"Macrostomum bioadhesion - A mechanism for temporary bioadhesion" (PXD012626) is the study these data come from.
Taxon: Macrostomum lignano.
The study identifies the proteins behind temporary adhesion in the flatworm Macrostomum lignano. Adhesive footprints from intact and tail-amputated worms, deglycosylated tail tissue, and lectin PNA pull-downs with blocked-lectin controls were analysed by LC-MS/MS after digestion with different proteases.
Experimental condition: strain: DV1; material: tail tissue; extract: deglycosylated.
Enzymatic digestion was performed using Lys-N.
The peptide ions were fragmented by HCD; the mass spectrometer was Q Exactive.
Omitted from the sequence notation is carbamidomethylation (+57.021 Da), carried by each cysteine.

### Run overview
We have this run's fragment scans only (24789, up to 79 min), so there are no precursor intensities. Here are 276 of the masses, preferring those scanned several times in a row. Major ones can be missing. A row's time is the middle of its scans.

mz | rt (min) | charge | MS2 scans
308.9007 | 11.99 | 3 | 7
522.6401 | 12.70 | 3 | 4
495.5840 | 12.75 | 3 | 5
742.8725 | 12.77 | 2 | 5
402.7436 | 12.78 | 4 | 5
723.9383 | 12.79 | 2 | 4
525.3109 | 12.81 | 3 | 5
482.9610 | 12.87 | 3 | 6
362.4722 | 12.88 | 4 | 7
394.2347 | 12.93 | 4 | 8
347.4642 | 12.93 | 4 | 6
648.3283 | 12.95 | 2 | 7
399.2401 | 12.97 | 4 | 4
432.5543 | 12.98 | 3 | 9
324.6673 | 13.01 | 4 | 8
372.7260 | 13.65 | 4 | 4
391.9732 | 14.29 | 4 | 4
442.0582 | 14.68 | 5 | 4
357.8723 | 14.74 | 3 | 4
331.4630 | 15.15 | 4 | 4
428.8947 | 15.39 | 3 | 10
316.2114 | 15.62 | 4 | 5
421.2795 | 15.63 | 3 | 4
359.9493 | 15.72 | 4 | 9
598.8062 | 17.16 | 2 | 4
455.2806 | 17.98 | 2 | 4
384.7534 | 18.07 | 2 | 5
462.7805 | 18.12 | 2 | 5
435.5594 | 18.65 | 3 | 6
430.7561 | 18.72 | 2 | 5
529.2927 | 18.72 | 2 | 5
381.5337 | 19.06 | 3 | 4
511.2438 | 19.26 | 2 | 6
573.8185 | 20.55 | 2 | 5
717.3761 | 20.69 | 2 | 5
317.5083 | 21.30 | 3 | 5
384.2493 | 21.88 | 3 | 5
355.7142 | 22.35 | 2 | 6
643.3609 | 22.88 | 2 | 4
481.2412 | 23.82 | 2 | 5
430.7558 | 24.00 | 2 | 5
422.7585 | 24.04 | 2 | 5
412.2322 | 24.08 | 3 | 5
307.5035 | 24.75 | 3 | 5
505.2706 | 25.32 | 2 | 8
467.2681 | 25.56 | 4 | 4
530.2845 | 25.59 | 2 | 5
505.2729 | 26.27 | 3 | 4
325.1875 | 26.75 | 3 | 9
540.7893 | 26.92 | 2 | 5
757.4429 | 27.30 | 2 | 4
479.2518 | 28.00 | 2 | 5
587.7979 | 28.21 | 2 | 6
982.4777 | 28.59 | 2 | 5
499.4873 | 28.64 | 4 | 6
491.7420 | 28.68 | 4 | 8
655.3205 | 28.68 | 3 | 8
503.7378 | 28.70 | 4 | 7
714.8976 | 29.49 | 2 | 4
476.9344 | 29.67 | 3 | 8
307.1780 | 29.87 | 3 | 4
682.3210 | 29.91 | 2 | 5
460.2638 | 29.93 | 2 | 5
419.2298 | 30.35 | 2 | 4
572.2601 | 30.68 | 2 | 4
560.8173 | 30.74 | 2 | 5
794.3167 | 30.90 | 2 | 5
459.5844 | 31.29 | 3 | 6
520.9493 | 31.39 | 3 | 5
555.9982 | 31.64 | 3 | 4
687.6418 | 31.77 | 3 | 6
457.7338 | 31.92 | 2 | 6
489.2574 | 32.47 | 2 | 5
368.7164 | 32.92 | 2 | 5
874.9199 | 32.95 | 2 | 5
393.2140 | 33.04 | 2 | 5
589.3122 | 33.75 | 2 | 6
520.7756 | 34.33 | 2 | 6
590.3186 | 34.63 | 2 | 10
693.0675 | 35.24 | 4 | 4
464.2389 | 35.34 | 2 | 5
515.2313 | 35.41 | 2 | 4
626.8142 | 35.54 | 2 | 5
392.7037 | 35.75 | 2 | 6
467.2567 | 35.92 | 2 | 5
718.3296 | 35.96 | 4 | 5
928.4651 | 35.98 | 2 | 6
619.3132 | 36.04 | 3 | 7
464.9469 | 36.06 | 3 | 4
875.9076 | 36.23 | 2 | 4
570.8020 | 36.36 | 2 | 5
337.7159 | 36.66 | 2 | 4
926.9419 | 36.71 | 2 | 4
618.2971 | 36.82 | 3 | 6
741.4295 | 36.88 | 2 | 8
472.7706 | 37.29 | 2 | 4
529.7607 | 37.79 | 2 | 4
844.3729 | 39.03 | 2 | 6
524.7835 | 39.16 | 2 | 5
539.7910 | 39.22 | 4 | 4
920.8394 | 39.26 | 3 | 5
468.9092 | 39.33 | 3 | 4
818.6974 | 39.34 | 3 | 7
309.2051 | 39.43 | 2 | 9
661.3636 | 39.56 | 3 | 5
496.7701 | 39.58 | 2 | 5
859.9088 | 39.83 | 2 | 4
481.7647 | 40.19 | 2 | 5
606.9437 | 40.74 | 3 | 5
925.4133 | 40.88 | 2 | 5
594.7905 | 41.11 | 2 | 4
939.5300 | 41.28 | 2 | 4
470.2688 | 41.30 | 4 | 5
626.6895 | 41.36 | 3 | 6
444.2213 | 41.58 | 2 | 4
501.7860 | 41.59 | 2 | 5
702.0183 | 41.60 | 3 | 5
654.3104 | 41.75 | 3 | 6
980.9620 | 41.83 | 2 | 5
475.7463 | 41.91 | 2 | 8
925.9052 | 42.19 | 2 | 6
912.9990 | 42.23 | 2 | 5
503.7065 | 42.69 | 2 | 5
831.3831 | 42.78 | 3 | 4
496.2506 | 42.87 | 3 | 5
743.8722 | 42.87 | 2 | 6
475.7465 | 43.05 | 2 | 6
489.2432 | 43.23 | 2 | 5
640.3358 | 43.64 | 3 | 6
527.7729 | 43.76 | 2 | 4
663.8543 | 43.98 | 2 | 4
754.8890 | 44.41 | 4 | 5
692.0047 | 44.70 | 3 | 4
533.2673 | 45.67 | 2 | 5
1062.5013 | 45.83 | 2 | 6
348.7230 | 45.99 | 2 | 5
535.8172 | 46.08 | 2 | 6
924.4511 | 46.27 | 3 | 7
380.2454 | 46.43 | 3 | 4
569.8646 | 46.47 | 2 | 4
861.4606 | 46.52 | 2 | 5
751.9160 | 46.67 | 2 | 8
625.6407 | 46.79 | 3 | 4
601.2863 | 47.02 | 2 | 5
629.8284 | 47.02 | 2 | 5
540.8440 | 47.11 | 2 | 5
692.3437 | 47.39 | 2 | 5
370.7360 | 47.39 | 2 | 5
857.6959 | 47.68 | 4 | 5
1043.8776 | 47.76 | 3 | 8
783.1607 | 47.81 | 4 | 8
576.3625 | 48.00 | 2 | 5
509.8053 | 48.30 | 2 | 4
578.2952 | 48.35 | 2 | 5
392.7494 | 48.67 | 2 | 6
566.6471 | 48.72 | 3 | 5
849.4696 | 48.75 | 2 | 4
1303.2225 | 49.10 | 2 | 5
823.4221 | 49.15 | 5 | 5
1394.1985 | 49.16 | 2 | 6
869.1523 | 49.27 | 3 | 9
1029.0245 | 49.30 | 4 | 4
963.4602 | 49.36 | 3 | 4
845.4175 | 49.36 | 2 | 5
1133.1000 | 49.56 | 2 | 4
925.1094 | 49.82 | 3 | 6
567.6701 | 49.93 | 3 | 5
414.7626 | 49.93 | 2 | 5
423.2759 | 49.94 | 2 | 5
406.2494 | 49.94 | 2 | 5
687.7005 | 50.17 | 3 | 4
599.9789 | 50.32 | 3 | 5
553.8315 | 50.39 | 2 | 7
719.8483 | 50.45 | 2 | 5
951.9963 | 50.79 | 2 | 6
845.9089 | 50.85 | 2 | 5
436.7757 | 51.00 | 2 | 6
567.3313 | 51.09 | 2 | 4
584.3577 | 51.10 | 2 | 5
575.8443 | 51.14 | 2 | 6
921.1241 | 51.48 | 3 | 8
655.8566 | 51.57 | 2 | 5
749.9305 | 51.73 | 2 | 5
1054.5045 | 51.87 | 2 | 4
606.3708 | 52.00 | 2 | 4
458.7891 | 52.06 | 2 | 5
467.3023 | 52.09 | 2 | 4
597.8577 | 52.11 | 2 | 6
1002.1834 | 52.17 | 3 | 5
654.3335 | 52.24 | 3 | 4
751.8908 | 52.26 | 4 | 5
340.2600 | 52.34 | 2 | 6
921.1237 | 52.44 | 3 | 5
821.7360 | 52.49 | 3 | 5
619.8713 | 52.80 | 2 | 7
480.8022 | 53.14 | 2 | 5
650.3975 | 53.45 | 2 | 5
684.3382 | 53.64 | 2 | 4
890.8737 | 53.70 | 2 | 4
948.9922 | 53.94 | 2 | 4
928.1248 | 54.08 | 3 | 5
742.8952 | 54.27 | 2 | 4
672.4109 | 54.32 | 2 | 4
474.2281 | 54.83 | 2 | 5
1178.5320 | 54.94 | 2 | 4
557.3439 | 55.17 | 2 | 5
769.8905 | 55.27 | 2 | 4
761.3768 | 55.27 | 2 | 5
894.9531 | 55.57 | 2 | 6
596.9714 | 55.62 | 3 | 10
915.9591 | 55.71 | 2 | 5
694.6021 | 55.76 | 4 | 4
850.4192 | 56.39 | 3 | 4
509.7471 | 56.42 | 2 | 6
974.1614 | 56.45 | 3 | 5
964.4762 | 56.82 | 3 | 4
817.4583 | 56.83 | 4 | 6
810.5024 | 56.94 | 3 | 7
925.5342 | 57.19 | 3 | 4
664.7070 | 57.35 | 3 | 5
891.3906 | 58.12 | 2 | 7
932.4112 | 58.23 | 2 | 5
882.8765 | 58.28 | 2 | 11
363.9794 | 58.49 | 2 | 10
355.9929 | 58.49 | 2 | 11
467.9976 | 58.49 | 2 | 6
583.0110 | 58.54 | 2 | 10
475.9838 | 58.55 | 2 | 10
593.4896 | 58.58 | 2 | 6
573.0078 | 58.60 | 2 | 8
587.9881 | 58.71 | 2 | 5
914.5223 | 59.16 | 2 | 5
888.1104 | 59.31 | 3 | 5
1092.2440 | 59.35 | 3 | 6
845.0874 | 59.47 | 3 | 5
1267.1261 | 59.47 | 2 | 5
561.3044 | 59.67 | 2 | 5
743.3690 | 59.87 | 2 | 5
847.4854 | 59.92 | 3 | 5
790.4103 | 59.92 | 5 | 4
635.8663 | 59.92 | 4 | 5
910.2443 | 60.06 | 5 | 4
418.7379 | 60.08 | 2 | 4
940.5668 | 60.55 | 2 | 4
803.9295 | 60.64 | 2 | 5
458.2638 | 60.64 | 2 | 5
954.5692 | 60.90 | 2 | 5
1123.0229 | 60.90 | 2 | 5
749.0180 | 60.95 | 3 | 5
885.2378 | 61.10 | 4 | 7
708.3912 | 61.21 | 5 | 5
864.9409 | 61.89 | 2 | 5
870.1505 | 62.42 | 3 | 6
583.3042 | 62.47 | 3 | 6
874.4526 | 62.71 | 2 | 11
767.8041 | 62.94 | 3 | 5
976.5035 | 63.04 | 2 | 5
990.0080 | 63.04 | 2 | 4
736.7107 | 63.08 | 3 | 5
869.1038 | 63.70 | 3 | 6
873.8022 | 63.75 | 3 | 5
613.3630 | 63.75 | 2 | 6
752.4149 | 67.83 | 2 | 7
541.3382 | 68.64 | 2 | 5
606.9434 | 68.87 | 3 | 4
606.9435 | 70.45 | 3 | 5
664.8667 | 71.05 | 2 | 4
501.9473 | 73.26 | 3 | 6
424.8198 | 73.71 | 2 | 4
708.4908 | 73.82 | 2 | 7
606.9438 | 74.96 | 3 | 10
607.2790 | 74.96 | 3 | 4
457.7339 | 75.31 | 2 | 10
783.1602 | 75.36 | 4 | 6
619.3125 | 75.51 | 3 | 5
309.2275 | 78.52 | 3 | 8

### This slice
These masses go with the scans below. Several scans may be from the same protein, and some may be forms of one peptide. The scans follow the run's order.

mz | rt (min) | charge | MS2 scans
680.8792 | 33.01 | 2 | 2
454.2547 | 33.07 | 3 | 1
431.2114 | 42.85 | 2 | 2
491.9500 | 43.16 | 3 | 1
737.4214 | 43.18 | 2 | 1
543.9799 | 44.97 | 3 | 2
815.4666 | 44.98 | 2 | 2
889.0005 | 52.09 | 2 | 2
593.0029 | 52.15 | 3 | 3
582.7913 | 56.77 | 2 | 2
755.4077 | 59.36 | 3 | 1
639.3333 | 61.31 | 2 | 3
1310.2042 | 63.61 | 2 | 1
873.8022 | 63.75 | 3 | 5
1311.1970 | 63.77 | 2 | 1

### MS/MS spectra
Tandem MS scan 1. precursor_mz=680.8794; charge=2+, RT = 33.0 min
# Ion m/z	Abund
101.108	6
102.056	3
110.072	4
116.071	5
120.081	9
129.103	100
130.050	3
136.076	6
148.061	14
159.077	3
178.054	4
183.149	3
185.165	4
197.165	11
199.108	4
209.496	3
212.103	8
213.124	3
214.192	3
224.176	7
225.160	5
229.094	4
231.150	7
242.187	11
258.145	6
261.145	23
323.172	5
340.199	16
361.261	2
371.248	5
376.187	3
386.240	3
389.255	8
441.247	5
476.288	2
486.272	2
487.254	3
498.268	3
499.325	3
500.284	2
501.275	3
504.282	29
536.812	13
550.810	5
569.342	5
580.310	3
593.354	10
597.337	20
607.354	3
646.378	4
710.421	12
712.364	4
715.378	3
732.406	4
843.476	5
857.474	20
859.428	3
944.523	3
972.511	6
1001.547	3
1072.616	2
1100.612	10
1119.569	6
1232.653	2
Interpretation: KLFDPNKTGVIE
Certainty: almost certain, 99%
Source protein: EF-hand domain-containing protein (A0A1I8GCD0)
Matched peaks: a1 = 101.108, imm E = 102.056, imm F = 120.081, y1-18 = 130.050, y1 = 148.061, int. TG = 159.077, int. PN = 212.103, a2 = 214.192, b2-18 = 224.176, b2-17 = 225.160, b2 = 242.187, int. TGV = 258.145, y2 = 261.145, int. PNK = 340.199, a3 = 361.261, b3-18 = 371.248, int. LFD = 376.187, int. KTGV = 386.240, b3 = 389.255, int. PNKT = 441.247, a4 = 476.288, b4-18 = 486.272, b4-17 = 487.254, int. PNKTG = 498.268, b9(2+) = 501.275, b4 = 504.282, b10(2+) = 550.810, int. PNKTGV = 597.337, b11(2+) = 607.354, y6 = 646.378, b6 = 715.378, b7 = 843.476, y8 = 857.474, b8 = 944.523, b9 = 1001.547, a10 = 1072.616, b10 = 1100.612, y10 = 1119.569, y11 = 1232.653

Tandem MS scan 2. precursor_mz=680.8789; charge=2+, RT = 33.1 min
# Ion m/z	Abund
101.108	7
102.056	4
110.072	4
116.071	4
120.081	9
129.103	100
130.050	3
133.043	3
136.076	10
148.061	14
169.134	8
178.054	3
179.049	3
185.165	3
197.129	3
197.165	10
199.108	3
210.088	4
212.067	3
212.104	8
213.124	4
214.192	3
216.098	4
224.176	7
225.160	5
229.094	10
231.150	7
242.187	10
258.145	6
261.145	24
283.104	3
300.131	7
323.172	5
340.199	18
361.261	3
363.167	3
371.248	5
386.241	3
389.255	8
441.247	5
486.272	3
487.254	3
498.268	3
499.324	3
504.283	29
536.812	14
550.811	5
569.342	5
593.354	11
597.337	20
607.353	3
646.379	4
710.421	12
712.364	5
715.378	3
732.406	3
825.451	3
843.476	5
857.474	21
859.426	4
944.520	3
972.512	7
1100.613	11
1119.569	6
Same precursor as scan 1 and at about the same time. Shared peaks include that scan's b10, b10(2+), b11(2+), y1, y2, y6, y8 and y10.
Interpretation: KLFDPNKTGVIE
Certainty: almost certain, 99%
Source protein: EF-hand domain-containing protein (A0A1I8GCD0)
Matched peaks: a1 = 101.108, imm E = 102.056, imm F = 120.081, y1-18 = 130.050, y1 = 148.061, a2 = 214.192, b2-18 = 224.176, b2-17 = 225.160, b2 = 242.187, int. TGV = 258.145, y2 = 261.145, int. PNK = 340.199, a3 = 361.261, b3-18 = 371.248, int. KTGV = 386.241, b3 = 389.255, int. PNKT = 441.247, b4-18 = 486.272, b4-17 = 487.254, int. PNKTG = 498.268, b4 = 504.283, b10(2+) = 550.811, int. PNKTGV = 597.337, b11(2+) = 607.353, y6 = 646.379, b6 = 715.378, b7 = 843.476, y8 = 857.474, b8 = 944.520, b10 = 1100.613, y10 = 1119.569

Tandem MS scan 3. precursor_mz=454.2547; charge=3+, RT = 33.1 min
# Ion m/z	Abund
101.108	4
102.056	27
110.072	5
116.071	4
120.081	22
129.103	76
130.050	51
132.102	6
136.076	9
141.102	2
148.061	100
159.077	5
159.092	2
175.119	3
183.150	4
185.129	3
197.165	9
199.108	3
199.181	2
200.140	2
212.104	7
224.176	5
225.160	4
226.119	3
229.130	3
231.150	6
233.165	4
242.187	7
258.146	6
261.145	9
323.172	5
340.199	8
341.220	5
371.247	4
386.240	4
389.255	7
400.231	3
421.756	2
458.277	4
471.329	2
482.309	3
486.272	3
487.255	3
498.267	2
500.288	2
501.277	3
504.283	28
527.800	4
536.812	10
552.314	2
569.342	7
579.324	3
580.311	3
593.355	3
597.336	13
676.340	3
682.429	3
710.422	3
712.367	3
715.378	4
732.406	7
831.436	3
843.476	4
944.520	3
Same neutral mass as scan 2, in a different charge state and at about the same time. Recurring here: scan 2's b2, b3, b4, b6, b7, b8, y1 and y2.
Interpretation: KLFDPNKTGVIE
Certainty: almost certain, 99%
Source protein: EF-hand domain-containing protein (A0A1I8GCD0)
Matched peaks: a1 = 101.108, imm E = 102.056, imm F = 120.081, y1-18 = 130.050, y1 = 148.061, int. TG = 159.077, int. PN = 212.104, b2-18 = 224.176, b2-17 = 225.160, b2 = 242.187, int. TGV = 258.146, y2 = 261.145, int. PNK = 340.199, b3-18 = 371.247, int. KTGV = 386.240, b3 = 389.255, b4-18 = 486.272, b4-17 = 487.255, int. PNKTG = 498.267, b9(2+) = 501.277, b4 = 504.283, int. PNKTGV = 597.336, b6 = 715.378, b7 = 843.476, b8 = 944.520

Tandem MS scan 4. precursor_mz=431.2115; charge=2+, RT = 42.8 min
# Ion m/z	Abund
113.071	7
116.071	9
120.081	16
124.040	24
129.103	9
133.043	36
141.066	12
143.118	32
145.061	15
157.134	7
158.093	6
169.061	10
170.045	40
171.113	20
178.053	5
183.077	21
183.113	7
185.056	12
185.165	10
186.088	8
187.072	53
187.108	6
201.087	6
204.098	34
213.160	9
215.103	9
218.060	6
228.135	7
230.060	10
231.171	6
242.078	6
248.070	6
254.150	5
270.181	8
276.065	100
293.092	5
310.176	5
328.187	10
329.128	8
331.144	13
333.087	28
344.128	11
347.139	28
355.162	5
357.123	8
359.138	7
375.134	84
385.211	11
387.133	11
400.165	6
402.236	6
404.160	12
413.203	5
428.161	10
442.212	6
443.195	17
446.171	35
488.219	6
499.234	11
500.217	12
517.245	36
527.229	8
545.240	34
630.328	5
Interpretation: CDVLGLNA
Certainty: almost certain, 99%
Source protein: EF-hand domain-containing protein (A0A1I8GCD0)
Matched peaks: a1 = 133.043, y2-18 = 186.088, y2-17 = 187.072, y2 = 204.098, a2 = 248.070, int. VLG = 270.181, b2 = 276.065, int. DVL = 328.187, a3 = 347.139, b3-18 = 357.123, b3 = 375.134, int. DVLG = 385.211, b4 = 488.219, a5 = 517.245, b5-18 = 527.229, b5 = 545.240

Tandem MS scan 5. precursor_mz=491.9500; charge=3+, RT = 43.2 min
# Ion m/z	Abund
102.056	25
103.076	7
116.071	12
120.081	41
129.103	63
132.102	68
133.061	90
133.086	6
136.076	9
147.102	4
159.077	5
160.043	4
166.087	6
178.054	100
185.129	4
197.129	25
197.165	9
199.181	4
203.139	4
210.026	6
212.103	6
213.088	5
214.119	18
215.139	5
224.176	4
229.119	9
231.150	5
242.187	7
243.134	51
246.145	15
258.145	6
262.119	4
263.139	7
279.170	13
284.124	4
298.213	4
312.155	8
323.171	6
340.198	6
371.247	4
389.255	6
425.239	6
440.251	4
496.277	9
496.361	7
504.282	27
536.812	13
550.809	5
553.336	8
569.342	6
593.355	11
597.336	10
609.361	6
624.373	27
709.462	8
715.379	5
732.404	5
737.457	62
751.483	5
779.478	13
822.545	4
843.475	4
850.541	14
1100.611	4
Against scan 1, this peptide measures about 113.08 Da heavier. The peaks in common include that scan's b2, b3, b4, b6, b7, b10 and b10(2+).
Interpretation: KLFDPNKTGVIEL
Certainty: almost certain, 99%
Source protein: EF-hand domain-containing protein (A0A1I8GCD0)
Matched peaks: imm E = 102.056, imm F = 120.081, y1 = 132.102, b2-18 = 224.176, b2 = 242.187, y2-18 = 243.134, int. TGV = 258.145, int. PNK = 340.198, b3-18 = 371.247, b3 = 389.255, b4 = 504.282, b10(2+) = 550.809, int. PNKTGV = 597.336, b6 = 715.379, b7 = 843.475, b10 = 1100.611

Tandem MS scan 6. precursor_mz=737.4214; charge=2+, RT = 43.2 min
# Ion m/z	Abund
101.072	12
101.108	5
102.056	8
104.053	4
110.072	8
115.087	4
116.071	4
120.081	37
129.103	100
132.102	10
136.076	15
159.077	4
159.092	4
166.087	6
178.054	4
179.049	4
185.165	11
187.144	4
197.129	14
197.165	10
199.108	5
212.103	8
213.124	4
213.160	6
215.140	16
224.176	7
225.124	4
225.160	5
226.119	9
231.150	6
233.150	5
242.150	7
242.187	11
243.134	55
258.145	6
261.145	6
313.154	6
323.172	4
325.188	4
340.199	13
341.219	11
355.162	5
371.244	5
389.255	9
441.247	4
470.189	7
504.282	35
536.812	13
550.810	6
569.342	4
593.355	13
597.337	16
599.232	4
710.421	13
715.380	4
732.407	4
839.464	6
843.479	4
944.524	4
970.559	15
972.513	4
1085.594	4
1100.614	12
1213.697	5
Same neutral mass as scan 5, in a different charge state and at about the same time. The peaks in common include scan 5's b2, b3, b4, b6, b7, b10, b10(2+) and y1.
Interpretation: KLFDPNKTGVIEL
Certainty: almost certain, 99%
Source protein: EF-hand domain-containing protein (A0A1I8GCD0)
Matched peaks: a1 = 101.108, imm E = 102.056, imm F = 120.081, y1 = 132.102, b2-18 = 224.176, b2-17 = 225.160, b2 = 242.187, y2-18 = 243.134, int. TGV = 258.145, y2 = 261.145, int. PNK = 340.199, b3-18 = 371.244, b3 = 389.255, int. PNKT = 441.247, b4 = 504.282, b10(2+) = 550.810, int. PNKTGV = 597.337, b6 = 715.380, b7 = 843.479, b8 = 944.524, y9 = 970.559, y10 = 1085.594, b10 = 1100.614, b11 = 1213.697

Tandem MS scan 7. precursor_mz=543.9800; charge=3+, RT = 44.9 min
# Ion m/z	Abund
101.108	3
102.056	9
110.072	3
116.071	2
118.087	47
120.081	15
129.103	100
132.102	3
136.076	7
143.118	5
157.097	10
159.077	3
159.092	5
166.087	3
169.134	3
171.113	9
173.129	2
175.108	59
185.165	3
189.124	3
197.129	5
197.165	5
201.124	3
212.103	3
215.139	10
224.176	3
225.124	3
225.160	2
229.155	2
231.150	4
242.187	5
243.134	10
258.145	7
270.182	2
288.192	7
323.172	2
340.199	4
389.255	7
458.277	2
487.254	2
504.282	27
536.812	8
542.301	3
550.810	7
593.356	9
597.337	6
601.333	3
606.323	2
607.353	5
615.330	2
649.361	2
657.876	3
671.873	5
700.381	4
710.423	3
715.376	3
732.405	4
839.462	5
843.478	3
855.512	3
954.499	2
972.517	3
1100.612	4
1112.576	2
Compared with scan 6, the neutral mass is about 156.09 Da heavier. Shared peaks include that scan's b2, b3, b4, b6, b7, b10 and b10(2+). Shifted by that mass: that scan's y1 to 288.192 (y3 here).
Interpretation: KLFDPNKTGVIELGV
Certainty: almost certain, 99%
Source protein: EF-hand domain-containing protein (A0A1I8GCD0)
Matched peaks: a1 = 101.108, imm E = 102.056, y1 = 118.087, imm F = 120.081, int. LG-28 = 143.118, y2-18 = 157.097, int. TG = 159.077, int. LG = 171.113, y2 = 175.108, int. PN = 212.103, int. IE-28 = 215.139, b2-18 = 224.176, int. IE-18 = 225.124, b2-17 = 225.160, b2 = 242.187, int. IE = 243.134, int. TGV = 258.145, y3-18 = 270.182, y3 = 288.192, int. PNK = 340.199, b3 = 389.255, y9(2+) = 458.277, b4-17 = 487.254, b4 = 504.282, b10-17(2+) = 542.301, b10(2+) = 550.810, int. PNKTGV = 597.337, b5 = 601.333, b11(2+) = 607.353, b12(2+) = 671.873, b6 = 715.376, b7 = 843.478, b10 = 1100.612

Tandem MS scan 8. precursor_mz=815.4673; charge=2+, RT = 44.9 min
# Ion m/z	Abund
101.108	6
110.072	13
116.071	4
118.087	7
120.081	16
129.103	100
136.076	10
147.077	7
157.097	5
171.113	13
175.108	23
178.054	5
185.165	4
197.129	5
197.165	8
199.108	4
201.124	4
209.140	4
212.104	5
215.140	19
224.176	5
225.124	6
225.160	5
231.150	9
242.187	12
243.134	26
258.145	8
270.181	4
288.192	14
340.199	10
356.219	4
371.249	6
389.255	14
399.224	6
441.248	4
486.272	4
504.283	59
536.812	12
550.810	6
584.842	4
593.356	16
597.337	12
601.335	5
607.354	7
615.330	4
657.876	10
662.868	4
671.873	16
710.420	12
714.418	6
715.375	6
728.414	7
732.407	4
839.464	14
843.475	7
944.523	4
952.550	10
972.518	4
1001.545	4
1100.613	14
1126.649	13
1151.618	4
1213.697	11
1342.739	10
The same neutral mass as scan 7, in a different charge state and at about the same time. Recurring here: scan 7's b7, b10, b10(2+), b11(2+), b12(2+), y1, y2 and y3.
Interpretation: KLFDPNKTGVIELGV
Certainty: almost certain, 99%
Source protein: EF-hand domain-containing protein (A0A1I8GCD0)
Matched peaks: a1 = 101.108, y1 = 118.087, imm F = 120.081, y2-18 = 157.097, int. LG = 171.113, y2 = 175.108, int. PN = 212.104, int. IE-28 = 215.140, b2-18 = 224.176, int. IE-18 = 225.124, b2-17 = 225.160, b2 = 242.187, int. IE = 243.134, int. TGV = 258.145, y3-18 = 270.181, y3 = 288.192, int. PNK = 340.199, int. IEL = 356.219, b3-18 = 371.249, b3 = 389.255, y4-18 = 399.224, int. PNKT = 441.248, b4-18 = 486.272, b4 = 504.283, b10(2+) = 550.810, int. PNKTGV = 597.337, b5 = 601.335, b11(2+) = 607.354, b12-18(2+) = 662.868, b12(2+) = 671.873, b6 = 715.375, b13(2+) = 728.414, b7 = 843.475, b8 = 944.523, b9 = 1001.545, b10 = 1100.613, y11 = 1126.649, b11 = 1213.697, b12 = 1342.739

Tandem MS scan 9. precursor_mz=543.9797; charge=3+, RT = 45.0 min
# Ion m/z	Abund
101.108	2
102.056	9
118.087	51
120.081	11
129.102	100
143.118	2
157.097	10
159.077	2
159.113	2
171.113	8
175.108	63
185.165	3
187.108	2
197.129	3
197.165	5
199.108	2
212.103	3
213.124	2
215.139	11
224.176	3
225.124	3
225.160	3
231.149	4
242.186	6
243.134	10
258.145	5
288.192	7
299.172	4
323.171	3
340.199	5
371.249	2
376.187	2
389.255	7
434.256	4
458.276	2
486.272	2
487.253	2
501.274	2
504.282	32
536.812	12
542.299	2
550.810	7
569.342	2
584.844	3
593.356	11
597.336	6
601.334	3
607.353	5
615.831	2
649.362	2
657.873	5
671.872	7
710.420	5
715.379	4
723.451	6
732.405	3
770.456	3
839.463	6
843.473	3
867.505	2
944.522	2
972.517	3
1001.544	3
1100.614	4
The same precursor as scan 7 and at about the same time. The peaks in common include that scan's b10, b10(2+), b11(2+), b12(2+), y1, y2, y3 and y9(2+).
Interpretation: KLFDPNKTGVIELGV
Certainty: almost certain, 99%
Source protein: EF-hand domain-containing protein (A0A1I8GCD0)
Matched peaks: a1 = 101.108, imm E = 102.056, y1 = 118.087, imm F = 120.081, int. LG-28 = 143.118, y2-18 = 157.097, int. TG = 159.077, int. LG = 171.113, y2 = 175.108, int. PN = 212.103, int. IE-28 = 215.139, b2-18 = 224.176, int. IE-18 = 225.124, b2-17 = 225.160, b2 = 242.186, int. IE = 243.134, int. TGV = 258.145, y3 = 288.192, int. PNK = 340.199, b3-18 = 371.249, int. LFD = 376.187, b3 = 389.255, y9(2+) = 458.276, b4-18 = 486.272, b4-17 = 487.253, b9(2+) = 501.274, b4 = 504.282, b10-17(2+) = 542.299, b10(2+) = 550.810, int. PNKTGV = 597.336, b5 = 601.334, b11(2+) = 607.353, b12(2+) = 671.872, b6 = 715.379, b7 = 843.473, b8 = 944.522, b9 = 1001.544, b10 = 1100.614

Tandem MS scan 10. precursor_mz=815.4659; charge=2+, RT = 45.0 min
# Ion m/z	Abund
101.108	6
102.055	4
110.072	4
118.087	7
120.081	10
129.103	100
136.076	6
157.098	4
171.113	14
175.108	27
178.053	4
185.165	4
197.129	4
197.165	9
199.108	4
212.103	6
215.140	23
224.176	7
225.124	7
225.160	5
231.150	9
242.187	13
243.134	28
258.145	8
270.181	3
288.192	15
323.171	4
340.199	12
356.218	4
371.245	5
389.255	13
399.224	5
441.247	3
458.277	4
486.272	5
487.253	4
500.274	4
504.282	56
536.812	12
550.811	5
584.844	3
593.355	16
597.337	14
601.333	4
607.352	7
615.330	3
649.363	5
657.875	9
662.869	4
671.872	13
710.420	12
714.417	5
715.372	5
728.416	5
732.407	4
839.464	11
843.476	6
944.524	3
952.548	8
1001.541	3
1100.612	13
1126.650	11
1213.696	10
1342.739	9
Same neutral mass as scan 9, at another charge and at about the same time. Recurring here: that scan's b10, b10(2+), b11(2+), b12(2+), y1, y2, y3 and y9(2+).
Interpretation: KLFDPNKTGVIELGV
Certainty: almost certain, 99%
Source protein: EF-hand domain-containing protein (A0A1I8GCD0)
Matched peaks: a1 = 101.108, imm E = 102.055, y1 = 118.087, imm F = 120.081, y2-18 = 157.098, int. LG = 171.113, y2 = 175.108, int. PN = 212.103, int. IE-28 = 215.140, b2-18 = 224.176, int. IE-18 = 225.124, b2-17 = 225.160, b2 = 242.187, int. IE = 243.134, int. TGV = 258.145, y3-18 = 270.181, y3 = 288.192, int. PNK = 340.199, int. IEL = 356.218, b3-18 = 371.245, b3 = 389.255, y4-18 = 399.224, int. PNKT = 441.247, y9(2+) = 458.277, b4-18 = 486.272, b4-17 = 487.253, b4 = 504.282, b10(2+) = 550.811, int. PNKTGV = 597.337, b5 = 601.333, b11(2+) = 607.352, b12-18(2+) = 662.869, b12(2+) = 671.872, b6 = 715.372, b13(2+) = 728.416, b7 = 843.476, b8 = 944.524, b9 = 1001.541, b10 = 1100.612, y11 = 1126.650, b11 = 1213.696, b12 = 1342.739

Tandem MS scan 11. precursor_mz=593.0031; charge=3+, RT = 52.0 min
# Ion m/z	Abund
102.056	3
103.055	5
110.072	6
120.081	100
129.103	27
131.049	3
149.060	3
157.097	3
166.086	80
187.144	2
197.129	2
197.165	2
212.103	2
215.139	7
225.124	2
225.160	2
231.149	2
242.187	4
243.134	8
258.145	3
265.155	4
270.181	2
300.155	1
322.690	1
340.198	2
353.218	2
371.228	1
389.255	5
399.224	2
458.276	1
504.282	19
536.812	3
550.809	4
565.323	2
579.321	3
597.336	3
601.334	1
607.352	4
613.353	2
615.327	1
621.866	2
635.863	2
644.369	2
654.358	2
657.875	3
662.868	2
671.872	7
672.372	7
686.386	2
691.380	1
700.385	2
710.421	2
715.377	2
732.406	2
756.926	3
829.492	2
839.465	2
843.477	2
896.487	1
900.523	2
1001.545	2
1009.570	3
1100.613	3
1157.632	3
Relative to scan 8, this peptide measures about 147.07 Da heavier. The peaks in common include that scan's b5, b6, b7, b9, b10, b10(2+), b11(2+) and b12(2+). Shifted by that mass: scan 8's y1 to 265.155 (y2 here).
Interpretation: KLFDPNKTGVIELGVF
Certainty: almost certain, 99%
Source protein: EF-hand domain-containing protein (A0A1I8GCD0)
Matched peaks: imm E = 102.056, imm F = 120.081, int. GV-28 = 129.103, int. GV = 157.097, y1 = 166.086, int. PN = 212.103, int. IE-28 = 215.139, int. IE-18 = 225.124, b2-17 = 225.160, b2 = 242.187, int. IE = 243.134, int. TGV = 258.145, y2 = 265.155, int. GVI = 270.181, int. ELG = 300.155, int. PNK = 340.198, int. TGVI = 371.228, b3 = 389.255, int. GVIE = 399.224, b4 = 504.282, b10(2+) = 550.809, int. PNKTGV = 597.336, b5 = 601.334, b11(2+) = 607.352, b12-18(2+) = 662.868, b12(2+) = 671.872, b12(2+)+i = 672.372, b6 = 715.377, b14(2+) = 756.926, b7 = 843.477, b9 = 1001.545, b10 = 1100.613

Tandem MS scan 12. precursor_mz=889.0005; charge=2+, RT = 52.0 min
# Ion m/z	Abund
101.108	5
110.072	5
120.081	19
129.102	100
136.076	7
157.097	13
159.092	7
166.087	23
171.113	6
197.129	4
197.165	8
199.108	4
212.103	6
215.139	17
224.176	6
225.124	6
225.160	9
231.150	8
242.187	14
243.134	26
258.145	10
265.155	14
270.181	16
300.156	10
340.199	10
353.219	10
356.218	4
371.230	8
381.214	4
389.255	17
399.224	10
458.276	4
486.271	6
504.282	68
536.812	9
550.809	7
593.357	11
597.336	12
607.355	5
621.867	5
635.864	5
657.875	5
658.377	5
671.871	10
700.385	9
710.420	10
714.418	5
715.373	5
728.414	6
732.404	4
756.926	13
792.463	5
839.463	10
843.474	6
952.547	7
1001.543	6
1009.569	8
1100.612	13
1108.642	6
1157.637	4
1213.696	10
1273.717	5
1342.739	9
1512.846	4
The same neutral mass as scan 11, at another charge and at about the same time. Shared peaks include that scan's b9, b10, b10(2+), b11(2+), b12(2+), b14(2+), y1 and y2.
Interpretation: KLFDPNKTGVIELGVF
Certainty: almost certain, 99%
Source protein: EF-hand domain-containing protein (A0A1I8GCD0)
Matched peaks: a1 = 101.108, imm F = 120.081, y1 = 166.087, b2-18 = 224.176, b2-17 = 225.160, b2 = 242.187, int. TGV = 258.145, y2 = 265.155, int. GVI = 270.181, int. ELG = 300.156, int. PNK = 340.199, int. IEL = 356.218, int. TGVI = 371.230, b3 = 389.255, int. GVIE = 399.224, b4-18 = 486.271, b4 = 504.282, b10(2+) = 550.809, int. PNKTGV = 597.336, b11(2+) = 607.355, b12(2+) = 671.871, b6 = 715.373, b13(2+) = 728.414, b14(2+) = 756.926, b7 = 843.474, b9 = 1001.543, b10 = 1100.612, b11 = 1213.696, y12 = 1273.717, b12 = 1342.739, b14 = 1512.846

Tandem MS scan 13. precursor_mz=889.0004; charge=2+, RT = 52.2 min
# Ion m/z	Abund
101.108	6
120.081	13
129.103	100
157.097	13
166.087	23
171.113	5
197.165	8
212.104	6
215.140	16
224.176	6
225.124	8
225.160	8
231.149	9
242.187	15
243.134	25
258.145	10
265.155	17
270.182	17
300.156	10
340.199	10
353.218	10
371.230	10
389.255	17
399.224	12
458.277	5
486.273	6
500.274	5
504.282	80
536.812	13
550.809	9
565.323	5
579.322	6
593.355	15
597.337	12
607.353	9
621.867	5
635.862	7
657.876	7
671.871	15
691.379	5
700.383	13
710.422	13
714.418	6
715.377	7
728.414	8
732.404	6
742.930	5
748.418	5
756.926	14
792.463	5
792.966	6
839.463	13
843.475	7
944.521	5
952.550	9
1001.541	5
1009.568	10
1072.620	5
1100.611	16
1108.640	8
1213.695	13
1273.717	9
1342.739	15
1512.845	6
The same precursor as scan 12 and at about the same time. Shared peaks include that scan's b12, b12(2+), b13(2+), b14, b14(2+), y1, y2 and y12.
Interpretation: KLFDPNKTGVIELGVF
Certainty: almost certain, 99%
Source protein: EF-hand domain-containing protein (A0A1I8GCD0)
Matched peaks: a1 = 101.108, imm F = 120.081, int. GV-28 = 129.103, int. GV = 157.097, y1 = 166.087, int. LG = 171.113, int. PN = 212.104, int. IE-28 = 215.140, b2-18 = 224.176, int. IE-18 = 225.124, b2-17 = 225.160, b2 = 242.187, int. IE = 243.134, int. TGV = 258.145, y2 = 265.155, int. GVI = 270.182, int. ELG = 300.156, int. PNK = 340.199, int. TGVI = 371.230, b3 = 389.255, int. GVIE = 399.224, b4-18 = 486.273, b4 = 504.282, b10(2+) = 550.809, int. PNKTGV = 597.337, b11(2+) = 607.353, b12(2+) = 671.871, b6 = 715.377, b13(2+) = 728.414, b14-17(2+) = 748.418, b14(2+) = 756.926, b7 = 843.475, b8 = 944.521, b9 = 1001.541, a10 = 1072.620, b10 = 1100.611, b11 = 1213.695, y12 = 1273.717, b12 = 1342.739, b14 = 1512.845

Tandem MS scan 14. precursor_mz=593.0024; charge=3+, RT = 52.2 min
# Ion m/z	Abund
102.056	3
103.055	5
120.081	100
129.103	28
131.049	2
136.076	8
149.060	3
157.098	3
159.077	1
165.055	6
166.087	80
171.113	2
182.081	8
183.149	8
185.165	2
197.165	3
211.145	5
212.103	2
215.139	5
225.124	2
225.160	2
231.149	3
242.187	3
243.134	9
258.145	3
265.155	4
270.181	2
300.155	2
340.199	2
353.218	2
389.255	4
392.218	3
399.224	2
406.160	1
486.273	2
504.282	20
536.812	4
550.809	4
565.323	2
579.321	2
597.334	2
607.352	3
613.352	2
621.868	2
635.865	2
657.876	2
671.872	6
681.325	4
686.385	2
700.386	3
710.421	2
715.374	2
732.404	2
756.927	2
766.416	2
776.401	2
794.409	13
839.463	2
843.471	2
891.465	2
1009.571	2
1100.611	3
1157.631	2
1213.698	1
The same neutral mass as scan 13, at another charge and at about the same time. The peaks in common include scan 13's b10, b10(2+), b11, b11(2+), b12(2+), b14(2+), y1 and y2.
Interpretation: KLFDPNKTGVIELGVF
Certainty: almost certain, 99%
Source protein: EF-hand domain-containing protein (A0A1I8GCD0)
Matched peaks: imm E = 102.056, imm F = 120.081, int. GV-28 = 129.103, int. GV = 157.098, int. TG = 159.077, y1 = 166.087, int. LG = 171.113, int. PN = 212.103, int. IE-28 = 215.139, int. IE-18 = 225.124, b2-17 = 225.160, b2 = 242.187, int. IE = 243.134, int. TGV = 258.145, y2 = 265.155, int. GVI = 270.181, int. ELG = 300.155, int. PNK = 340.199, b3 = 389.255, int. GVIE = 399.224, b4-18 = 486.273, b4 = 504.282, b10(2+) = 550.809, int. PNKTGV = 597.334, b11(2+) = 607.352, b12(2+) = 671.872, b6 = 715.374, b14(2+) = 756.927, b7 = 843.471, b10 = 1100.611, b11 = 1213.698

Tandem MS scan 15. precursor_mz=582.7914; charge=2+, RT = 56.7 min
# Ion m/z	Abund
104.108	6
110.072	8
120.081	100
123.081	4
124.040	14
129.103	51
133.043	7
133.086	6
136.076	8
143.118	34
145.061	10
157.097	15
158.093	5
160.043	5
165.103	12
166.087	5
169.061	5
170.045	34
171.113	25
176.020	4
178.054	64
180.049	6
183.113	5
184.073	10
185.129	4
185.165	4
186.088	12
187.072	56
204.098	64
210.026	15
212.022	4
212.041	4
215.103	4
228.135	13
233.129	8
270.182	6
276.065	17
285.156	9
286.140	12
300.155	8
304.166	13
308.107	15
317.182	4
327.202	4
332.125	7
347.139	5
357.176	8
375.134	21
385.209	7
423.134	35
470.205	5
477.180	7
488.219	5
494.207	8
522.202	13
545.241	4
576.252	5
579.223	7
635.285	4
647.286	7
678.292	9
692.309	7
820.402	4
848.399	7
Against scan 4, this peptide measures about 303.16 Da heavier. The peaks in common include that scan's y2. Shifted by that mass: that scan's b2 to 579.223 (b5 here), b3 to 678.292 (b6 here), b5 to 848.399 (b8 here).
Interpretation: GVFCDVLGLNA
Certainty: almost certain, 99%
Source protein: EF-hand domain-containing protein (A0A1I8GCD0)
Matched peaks: imm F = 120.081, a2 = 129.103, imm C(cam) = 133.043, b2 = 157.097, y2-18 = 186.088, y2-17 = 187.072, y2 = 204.098, int. VLG = 270.182, int. GLN = 285.156, y3-17 = 300.155, b3 = 304.166, y3 = 317.182, y4-17 = 357.176, int. CDV = 375.134, int. DVLG = 385.209, int. FCD = 423.134, int. CDVL = 488.219, int. VFCD = 522.202, b5 = 579.223, b6 = 678.292, a8 = 820.402, b8 = 848.399

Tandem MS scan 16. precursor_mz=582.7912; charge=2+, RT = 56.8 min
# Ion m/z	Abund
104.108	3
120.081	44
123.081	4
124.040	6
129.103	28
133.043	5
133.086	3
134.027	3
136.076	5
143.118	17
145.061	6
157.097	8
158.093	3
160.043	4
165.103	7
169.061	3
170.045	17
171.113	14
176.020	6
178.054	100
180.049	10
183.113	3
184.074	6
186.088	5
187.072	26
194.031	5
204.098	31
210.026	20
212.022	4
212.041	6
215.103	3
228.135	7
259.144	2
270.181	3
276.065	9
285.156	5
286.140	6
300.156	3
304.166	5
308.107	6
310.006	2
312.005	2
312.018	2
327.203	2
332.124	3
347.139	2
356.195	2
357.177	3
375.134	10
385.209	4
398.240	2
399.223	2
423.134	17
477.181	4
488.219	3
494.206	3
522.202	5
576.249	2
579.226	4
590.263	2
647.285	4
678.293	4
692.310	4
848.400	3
The same precursor as scan 15 and at about the same time. Shared peaks include that scan's b2, b3, b5, b6, b8 and y2.
Interpretation: GVFCDVLGLNA
Certainty: almost certain, 99%
Source protein: EF-hand domain-containing protein (A0A1I8GCD0)
Matched peaks: imm F = 120.081, a2 = 129.103, imm C(cam) = 133.043, b2 = 157.097, y2-18 = 186.088, y2-17 = 187.072, y2 = 204.098, int. VLG = 270.181, int. GLN = 285.156, y3-17 = 300.156, b3 = 304.166, y4-18 = 356.195, y4-17 = 357.177, int. CDV = 375.134, int. DVLG = 385.209, int. LGLN = 398.240, int. FCD = 423.134, int. CDVL = 488.219, int. VFCD = 522.202, b5 = 579.226, b6 = 678.293, b8 = 848.400

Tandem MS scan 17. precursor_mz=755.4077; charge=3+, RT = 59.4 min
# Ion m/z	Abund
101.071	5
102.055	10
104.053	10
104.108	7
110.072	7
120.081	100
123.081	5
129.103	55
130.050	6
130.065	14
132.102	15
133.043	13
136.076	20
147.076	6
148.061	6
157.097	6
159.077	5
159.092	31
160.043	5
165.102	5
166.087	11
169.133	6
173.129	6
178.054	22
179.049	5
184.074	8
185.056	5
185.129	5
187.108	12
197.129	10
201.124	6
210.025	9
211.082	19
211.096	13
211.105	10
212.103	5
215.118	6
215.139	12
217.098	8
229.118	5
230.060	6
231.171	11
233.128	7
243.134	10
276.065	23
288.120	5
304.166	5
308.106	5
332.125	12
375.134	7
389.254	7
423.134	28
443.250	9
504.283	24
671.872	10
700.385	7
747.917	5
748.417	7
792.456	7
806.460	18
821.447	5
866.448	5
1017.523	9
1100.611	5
Against scan 11, the neutral mass is about 487.21 Da heavier. The peaks in common include that scan's b3, b4, b10 and b12(2+).
Interpretation: KLFDPNKTGVIELGVFCDVL
Certainty: highly likely, 90%
Source protein: EF-hand domain-containing protein (A0A1I8GCD0)
Matched peaks: imm E = 102.055, imm F = 120.081, y1 = 132.102, imm C(cam) = 133.043, y2 = 231.171, int. GVF = 304.166, int. CDV = 375.134, b3 = 389.254, int. FCD = 423.134, b4 = 504.283, b12(2+) = 671.872, b14-18(2+) = 747.917, b14-17(2+) = 748.417, b15(2+) = 806.460, b18(2+) = 1017.523, b10 = 1100.611

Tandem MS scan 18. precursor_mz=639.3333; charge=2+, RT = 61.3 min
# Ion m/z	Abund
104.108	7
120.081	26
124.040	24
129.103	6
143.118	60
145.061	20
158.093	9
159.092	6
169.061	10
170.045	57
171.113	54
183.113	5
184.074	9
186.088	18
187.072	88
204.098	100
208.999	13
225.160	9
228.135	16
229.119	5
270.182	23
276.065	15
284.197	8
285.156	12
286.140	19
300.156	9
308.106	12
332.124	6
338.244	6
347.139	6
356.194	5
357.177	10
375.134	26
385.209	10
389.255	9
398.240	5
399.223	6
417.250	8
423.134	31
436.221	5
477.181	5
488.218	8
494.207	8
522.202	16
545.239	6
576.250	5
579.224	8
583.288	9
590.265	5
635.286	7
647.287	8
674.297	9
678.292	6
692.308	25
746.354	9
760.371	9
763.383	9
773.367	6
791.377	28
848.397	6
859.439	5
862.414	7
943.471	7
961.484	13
Compared with scan 15, the neutral mass is about 113.08 Da heavier. Recurring here: that scan's y2. Moved by the same mass: that scan's b2 to 270.182 (b3 here), b3 to 417.250 (b4 here), b5 to 692.308 (b6 here), b6 to 791.377 (b7 here), b8 to 961.484 (b9 here).
Interpretation: LGVFCDVLGLNA
Certainty: almost certain, 99%
Source protein: EF-hand domain-containing protein (A0A1I8GCD0)
Matched peaks: imm F = 120.081, a2 = 143.118, b2 = 171.113, y2-18 = 186.088, y2-17 = 187.072, y2 = 204.098, int. LN = 228.135, b3 = 270.182, int. CD = 276.065, int. LGL = 284.197, int. GLN = 285.156, y3-17 = 300.156, int. FC = 308.106, y4-18 = 356.194, y4-17 = 357.177, int. CDV = 375.134, int. DVLG = 385.209, a4 = 389.255, int. LGLN = 398.240, b4 = 417.250, int. FCD = 423.134, int. CDVL = 488.218, int. VFCD = 522.202, b6-18 = 674.297, b6 = 692.308, a7 = 763.383, b7-18 = 773.367, b7 = 791.377, b9-18 = 943.471, b9 = 961.484

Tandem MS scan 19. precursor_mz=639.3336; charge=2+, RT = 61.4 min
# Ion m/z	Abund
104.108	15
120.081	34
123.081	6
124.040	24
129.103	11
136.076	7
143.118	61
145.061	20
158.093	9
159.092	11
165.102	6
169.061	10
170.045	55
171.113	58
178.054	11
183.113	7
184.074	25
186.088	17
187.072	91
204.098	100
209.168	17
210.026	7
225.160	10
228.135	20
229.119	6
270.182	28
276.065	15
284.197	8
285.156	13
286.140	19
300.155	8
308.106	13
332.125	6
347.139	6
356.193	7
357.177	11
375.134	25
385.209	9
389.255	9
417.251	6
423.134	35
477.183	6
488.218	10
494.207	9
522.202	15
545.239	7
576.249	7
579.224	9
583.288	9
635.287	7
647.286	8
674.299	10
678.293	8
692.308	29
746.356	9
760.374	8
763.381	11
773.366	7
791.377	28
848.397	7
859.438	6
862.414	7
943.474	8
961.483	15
Same precursor as scan 18 and at about the same time. Shared peaks include scan 18's b2, b3, b4, b6, b7, b9 and y2.
Interpretation: LGVFCDVLGLNA
Certainty: almost certain, 99%
Source protein: EF-hand domain-containing protein (A0A1I8GCD0)
Matched peaks: imm F = 120.081, a2 = 143.118, b2 = 171.113, y2-18 = 186.088, y2-17 = 187.072, y2 = 204.098, int. LN = 228.135, b3 = 270.182, int. CD = 276.065, int. LGL = 284.197, int. GLN = 285.156, y3-17 = 300.155, int. FC = 308.106, y4-18 = 356.193, y4-17 = 357.177, int. CDV = 375.134, int. DVLG = 385.209, a4 = 389.255, b4 = 417.251, int. FCD = 423.134, int. CDVL = 488.218, int. VFCD = 522.202, b6-18 = 674.299, b6 = 692.308, a7 = 763.381, b7-18 = 773.366, b7 = 791.377, b9-18 = 943.474, b9 = 961.483

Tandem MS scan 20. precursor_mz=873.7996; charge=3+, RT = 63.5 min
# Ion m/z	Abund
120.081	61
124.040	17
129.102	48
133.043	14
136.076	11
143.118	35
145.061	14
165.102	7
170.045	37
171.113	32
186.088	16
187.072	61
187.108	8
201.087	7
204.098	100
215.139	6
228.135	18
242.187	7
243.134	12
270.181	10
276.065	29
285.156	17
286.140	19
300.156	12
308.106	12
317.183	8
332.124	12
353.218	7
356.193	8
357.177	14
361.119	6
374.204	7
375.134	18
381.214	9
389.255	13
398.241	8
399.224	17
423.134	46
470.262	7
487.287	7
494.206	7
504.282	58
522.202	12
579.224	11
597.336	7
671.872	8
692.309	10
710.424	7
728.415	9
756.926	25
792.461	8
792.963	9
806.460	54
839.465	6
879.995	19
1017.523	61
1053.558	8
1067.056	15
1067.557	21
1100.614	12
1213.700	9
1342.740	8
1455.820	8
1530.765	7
Relative to scan 17, the neutral mass is about 355.18 Da heavier. Shared peaks include scan 17's b3, b4, b10, b12(2+), b15(2+) and b18(2+). Moved by the same mass: that scan's y1 to 487.287 (y5 here).
Interpretation: KLFDPNKTGVIELGVFCDVLGLNA
Certainty: almost certain, 99%
Source protein: EF-hand domain-containing protein (A0A1I8GCD0)
Matched peaks: imm F = 120.081, imm C(cam) = 133.043, int. LG-28 = 143.118, int. LG = 171.113, y2-18 = 186.088, y2-17 = 187.072, y2 = 204.098, int. IE-28 = 215.139, int. LN = 228.135, b2 = 242.187, int. IE = 243.134, int. GVI = 270.181, int. CD = 276.065, int. GLN = 285.156, y3-17 = 300.156, int. FC = 308.106, y3 = 317.183, y4-18 = 356.193, y4-17 = 357.177, y4 = 374.204, int. CDV = 375.134, b3 = 389.255, int. LGLN = 398.241, int. GVIE = 399.224, int. FCD = 423.134, y5-17 = 470.262, y5 = 487.287, b4 = 504.282, int. VFCD = 522.202, int. PNKTGV = 597.336, b12(2+) = 671.872, b13(2+) = 728.415, b14(2+) = 756.926, b15(2+) = 806.460, b16(2+) = 879.995, b18(2+) = 1017.523, b19(2+) = 1067.056, b19(2+)+i = 1067.557, b10 = 1100.614, b11 = 1213.700, b12 = 1342.740, b13 = 1455.820

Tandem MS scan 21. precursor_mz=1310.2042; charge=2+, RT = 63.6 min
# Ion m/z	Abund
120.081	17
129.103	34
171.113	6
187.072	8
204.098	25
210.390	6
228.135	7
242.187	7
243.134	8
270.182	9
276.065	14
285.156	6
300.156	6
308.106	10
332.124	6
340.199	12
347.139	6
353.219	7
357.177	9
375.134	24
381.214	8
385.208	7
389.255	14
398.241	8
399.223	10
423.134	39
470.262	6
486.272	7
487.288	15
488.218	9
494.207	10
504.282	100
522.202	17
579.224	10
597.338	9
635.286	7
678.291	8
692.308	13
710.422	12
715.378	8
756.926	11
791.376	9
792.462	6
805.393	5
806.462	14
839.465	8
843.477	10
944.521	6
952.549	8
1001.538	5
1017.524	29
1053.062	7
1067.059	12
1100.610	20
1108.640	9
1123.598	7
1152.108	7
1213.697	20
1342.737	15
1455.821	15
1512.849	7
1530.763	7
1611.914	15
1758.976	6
Same neutral mass as scan 20, in a different charge state and at about the same time. Recurring here: that scan's b12, b13, b14(2+), b15(2+), b18(2+), b19(2+), y2 and y5.
Interpretation: KLFDPNKTGVIELGVFCDVLGLNA
Certainty: almost certain, 99%
Source protein: EF-hand domain-containing protein (A0A1I8GCD0)
Matched peaks: imm F = 120.081, int. LG = 171.113, y2-17 = 187.072, y2 = 204.098, int. LN = 228.135, b2 = 242.187, int. IE = 243.134, int. GVI = 270.182, int. CD = 276.065, int. GLN = 285.156, y3-17 = 300.156, int. FC = 308.106, int. PNK = 340.199, y4-17 = 357.177, int. CDV = 375.134, int. DVLG = 385.208, b3 = 389.255, int. LGLN = 398.241, int. GVIE = 399.223, int. FCD = 423.134, y5-17 = 470.262, b4-18 = 486.272, y5 = 487.288, int. CDVL = 488.218, b4 = 504.282, int. VFCD = 522.202, int. PNKTGV = 597.338, b6 = 715.378, b14(2+) = 756.926, b15(2+) = 806.462, b7 = 843.477, b8 = 944.521, b9 = 1001.538, b18(2+) = 1017.524, b19(2+) = 1067.059, b10 = 1100.610, b20(2+) = 1123.598, b21(2+) = 1152.108, b11 = 1213.697, b12 = 1342.737, b13 = 1455.821, b14 = 1512.849, b15 = 1611.914, b16 = 1758.976

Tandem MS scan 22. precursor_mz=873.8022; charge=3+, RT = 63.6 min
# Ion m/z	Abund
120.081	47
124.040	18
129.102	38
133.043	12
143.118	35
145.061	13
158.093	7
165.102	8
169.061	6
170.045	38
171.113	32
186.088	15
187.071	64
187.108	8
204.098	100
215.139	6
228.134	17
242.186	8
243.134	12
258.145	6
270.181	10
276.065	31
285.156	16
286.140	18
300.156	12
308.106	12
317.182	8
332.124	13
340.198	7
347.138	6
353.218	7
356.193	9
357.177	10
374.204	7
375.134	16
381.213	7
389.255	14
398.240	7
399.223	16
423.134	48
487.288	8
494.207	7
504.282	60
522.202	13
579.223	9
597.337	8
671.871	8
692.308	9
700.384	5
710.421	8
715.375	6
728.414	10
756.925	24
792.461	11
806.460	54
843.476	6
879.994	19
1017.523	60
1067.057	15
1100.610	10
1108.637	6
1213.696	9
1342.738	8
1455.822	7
Same precursor as scan 20 and at about the same time. Recurring here: that scan's b15(2+), b16(2+), b18(2+), b19(2+), y2, y3, y4 and y5.
Interpretation: KLFDPNKTGVIELGVFCDVLGLNA
Certainty: almost certain, 99%
Source protein: EF-hand domain-containing protein (A0A1I8GCD0)
Matched peaks: imm F = 120.081, imm C(cam) = 133.043, int. LG-28 = 143.118, int. LG = 171.113, y2-18 = 186.088, y2-17 = 187.071, y2 = 204.098, int. IE-28 = 215.139, int. LN = 228.134, b2 = 242.186, int. IE = 243.134, int. TGV = 258.145, int. GVI = 270.181, int. CD = 276.065, int. GLN = 285.156, y3-17 = 300.156, int. FC = 308.106, y3 = 317.182, int. PNK = 340.198, y4-18 = 356.193, y4-17 = 357.177, y4 = 374.204, int. CDV = 375.134, b3 = 389.255, int. LGLN = 398.240, int. GVIE = 399.223, int. FCD = 423.134, y5 = 487.288, b4 = 504.282, int. VFCD = 522.202, int. PNKTGV = 597.337, b12(2+) = 671.871, b6 = 715.375, b13(2+) = 728.414, b14(2+) = 756.925, b15(2+) = 806.460, b7 = 843.476, b16(2+) = 879.994, b18(2+) = 1017.523, b19(2+) = 1067.057, b10 = 1100.610, b11 = 1213.696, b12 = 1342.738, b13 = 1455.822

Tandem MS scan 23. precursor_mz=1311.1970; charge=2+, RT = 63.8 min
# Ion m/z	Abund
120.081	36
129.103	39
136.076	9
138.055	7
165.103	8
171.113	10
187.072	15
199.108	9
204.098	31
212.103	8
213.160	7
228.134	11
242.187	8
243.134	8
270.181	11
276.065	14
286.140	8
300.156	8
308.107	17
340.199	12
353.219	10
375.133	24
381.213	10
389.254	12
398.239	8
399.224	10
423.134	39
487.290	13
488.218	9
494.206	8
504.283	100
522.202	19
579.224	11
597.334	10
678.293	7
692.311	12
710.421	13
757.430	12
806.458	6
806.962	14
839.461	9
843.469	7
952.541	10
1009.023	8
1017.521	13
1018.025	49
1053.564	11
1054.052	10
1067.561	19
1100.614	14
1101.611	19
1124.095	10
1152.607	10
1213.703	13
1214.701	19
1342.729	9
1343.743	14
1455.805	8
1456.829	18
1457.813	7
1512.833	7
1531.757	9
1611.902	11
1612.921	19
Interpretation: KLFDPNKTGVIELGVFCDVLGLNA isolated at M+2
Certainty: almost certain, 98%
Source protein: EF-hand domain-containing protein (A0A1I8GCD0)
Matched peaks: imm F = 120.081, y2-17 = 187.072, y2 = 204.098, b2 = 242.187, int. GVI = 270.181, y3-17 = 300.156, int. PNK = 340.199, int. CDV = 375.133, b3 = 389.254, int. LGLN = 398.239, int. GVIE = 399.224, int. FCD = 423.134, y5 = 487.290, int. CDVL = 488.218, b4 = 504.283, int. VFCD = 522.202, int. PNKTGV = 597.334, b15(2+) = 806.458, b15(2+)+i = 806.962, b7 = 843.469, b18-17(2+) = 1009.023, b18(2+) = 1017.521, b18(2+)+i = 1018.025, b10 = 1100.614, b10+i = 1101.611, b11 = 1213.703, b11+i = 1214.701, b12 = 1342.729, b12+i = 1343.743, b13 = 1455.805, b14 = 1512.833, b15 = 1611.902

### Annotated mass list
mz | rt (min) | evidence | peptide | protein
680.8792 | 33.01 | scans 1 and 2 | KLFDPNKTGVIE | EF-hand domain-containing protein (A0A1I8GCD0)
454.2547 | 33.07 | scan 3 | KLFDPNKTGVIE | EF-hand domain-containing protein (A0A1I8GCD0)
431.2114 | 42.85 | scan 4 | CDVLGLNA | EF-hand domain-containing protein (A0A1I8GCD0)
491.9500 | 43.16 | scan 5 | KLFDPNKTGVIEL | EF-hand domain-containing protein (A0A1I8GCD0)
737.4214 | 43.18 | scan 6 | KLFDPNKTGVIEL | EF-hand domain-containing protein (A0A1I8GCD0)
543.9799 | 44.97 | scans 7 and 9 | KLFDPNKTGVIELGV | EF-hand domain-containing protein (A0A1I8GCD0)
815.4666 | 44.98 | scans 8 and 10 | KLFDPNKTGVIELGV | EF-hand domain-containing protein (A0A1I8GCD0)
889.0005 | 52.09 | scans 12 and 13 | KLFDPNKTGVIELGVF | EF-hand domain-containing protein (A0A1I8GCD0)
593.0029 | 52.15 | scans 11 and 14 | KLFDPNKTGVIELGVF | EF-hand domain-containing protein (A0A1I8GCD0)
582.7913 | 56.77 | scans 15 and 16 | GVFCDVLGLNA | EF-hand domain-containing protein (A0A1I8GCD0)
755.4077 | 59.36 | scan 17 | KLFDPNKTGVIELGVFCDVL | EF-hand domain-containing protein (A0A1I8GCD0)
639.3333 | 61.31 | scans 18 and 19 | LGVFCDVLGLNA | EF-hand domain-containing protein (A0A1I8GCD0)
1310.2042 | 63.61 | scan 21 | KLFDPNKTGVIELGVFCDVLGLNA | EF-hand domain-containing protein (A0A1I8GCD0)
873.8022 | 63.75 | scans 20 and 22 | KLFDPNKTGVIELGVFCDVLGLNA | EF-hand domain-containing protein (A0A1I8GCD0)
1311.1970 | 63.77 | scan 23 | KLFDPNKTGVIELGVFCDVLGLNA isolated at M+2 | EF-hand domain-containing protein (A0A1I8GCD0)

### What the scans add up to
- Scans 1, 2, 3, 4, 5, 6, 7, 8, 9, 10, 11, 12, 13, 14, 15, 16, 17, 18, 19, 20, 21, 22 and 23: 9 peptides of EF-hand domain-containing protein (A0A1I8GCD0). These scans cover residues 43-66 of its 171 residues.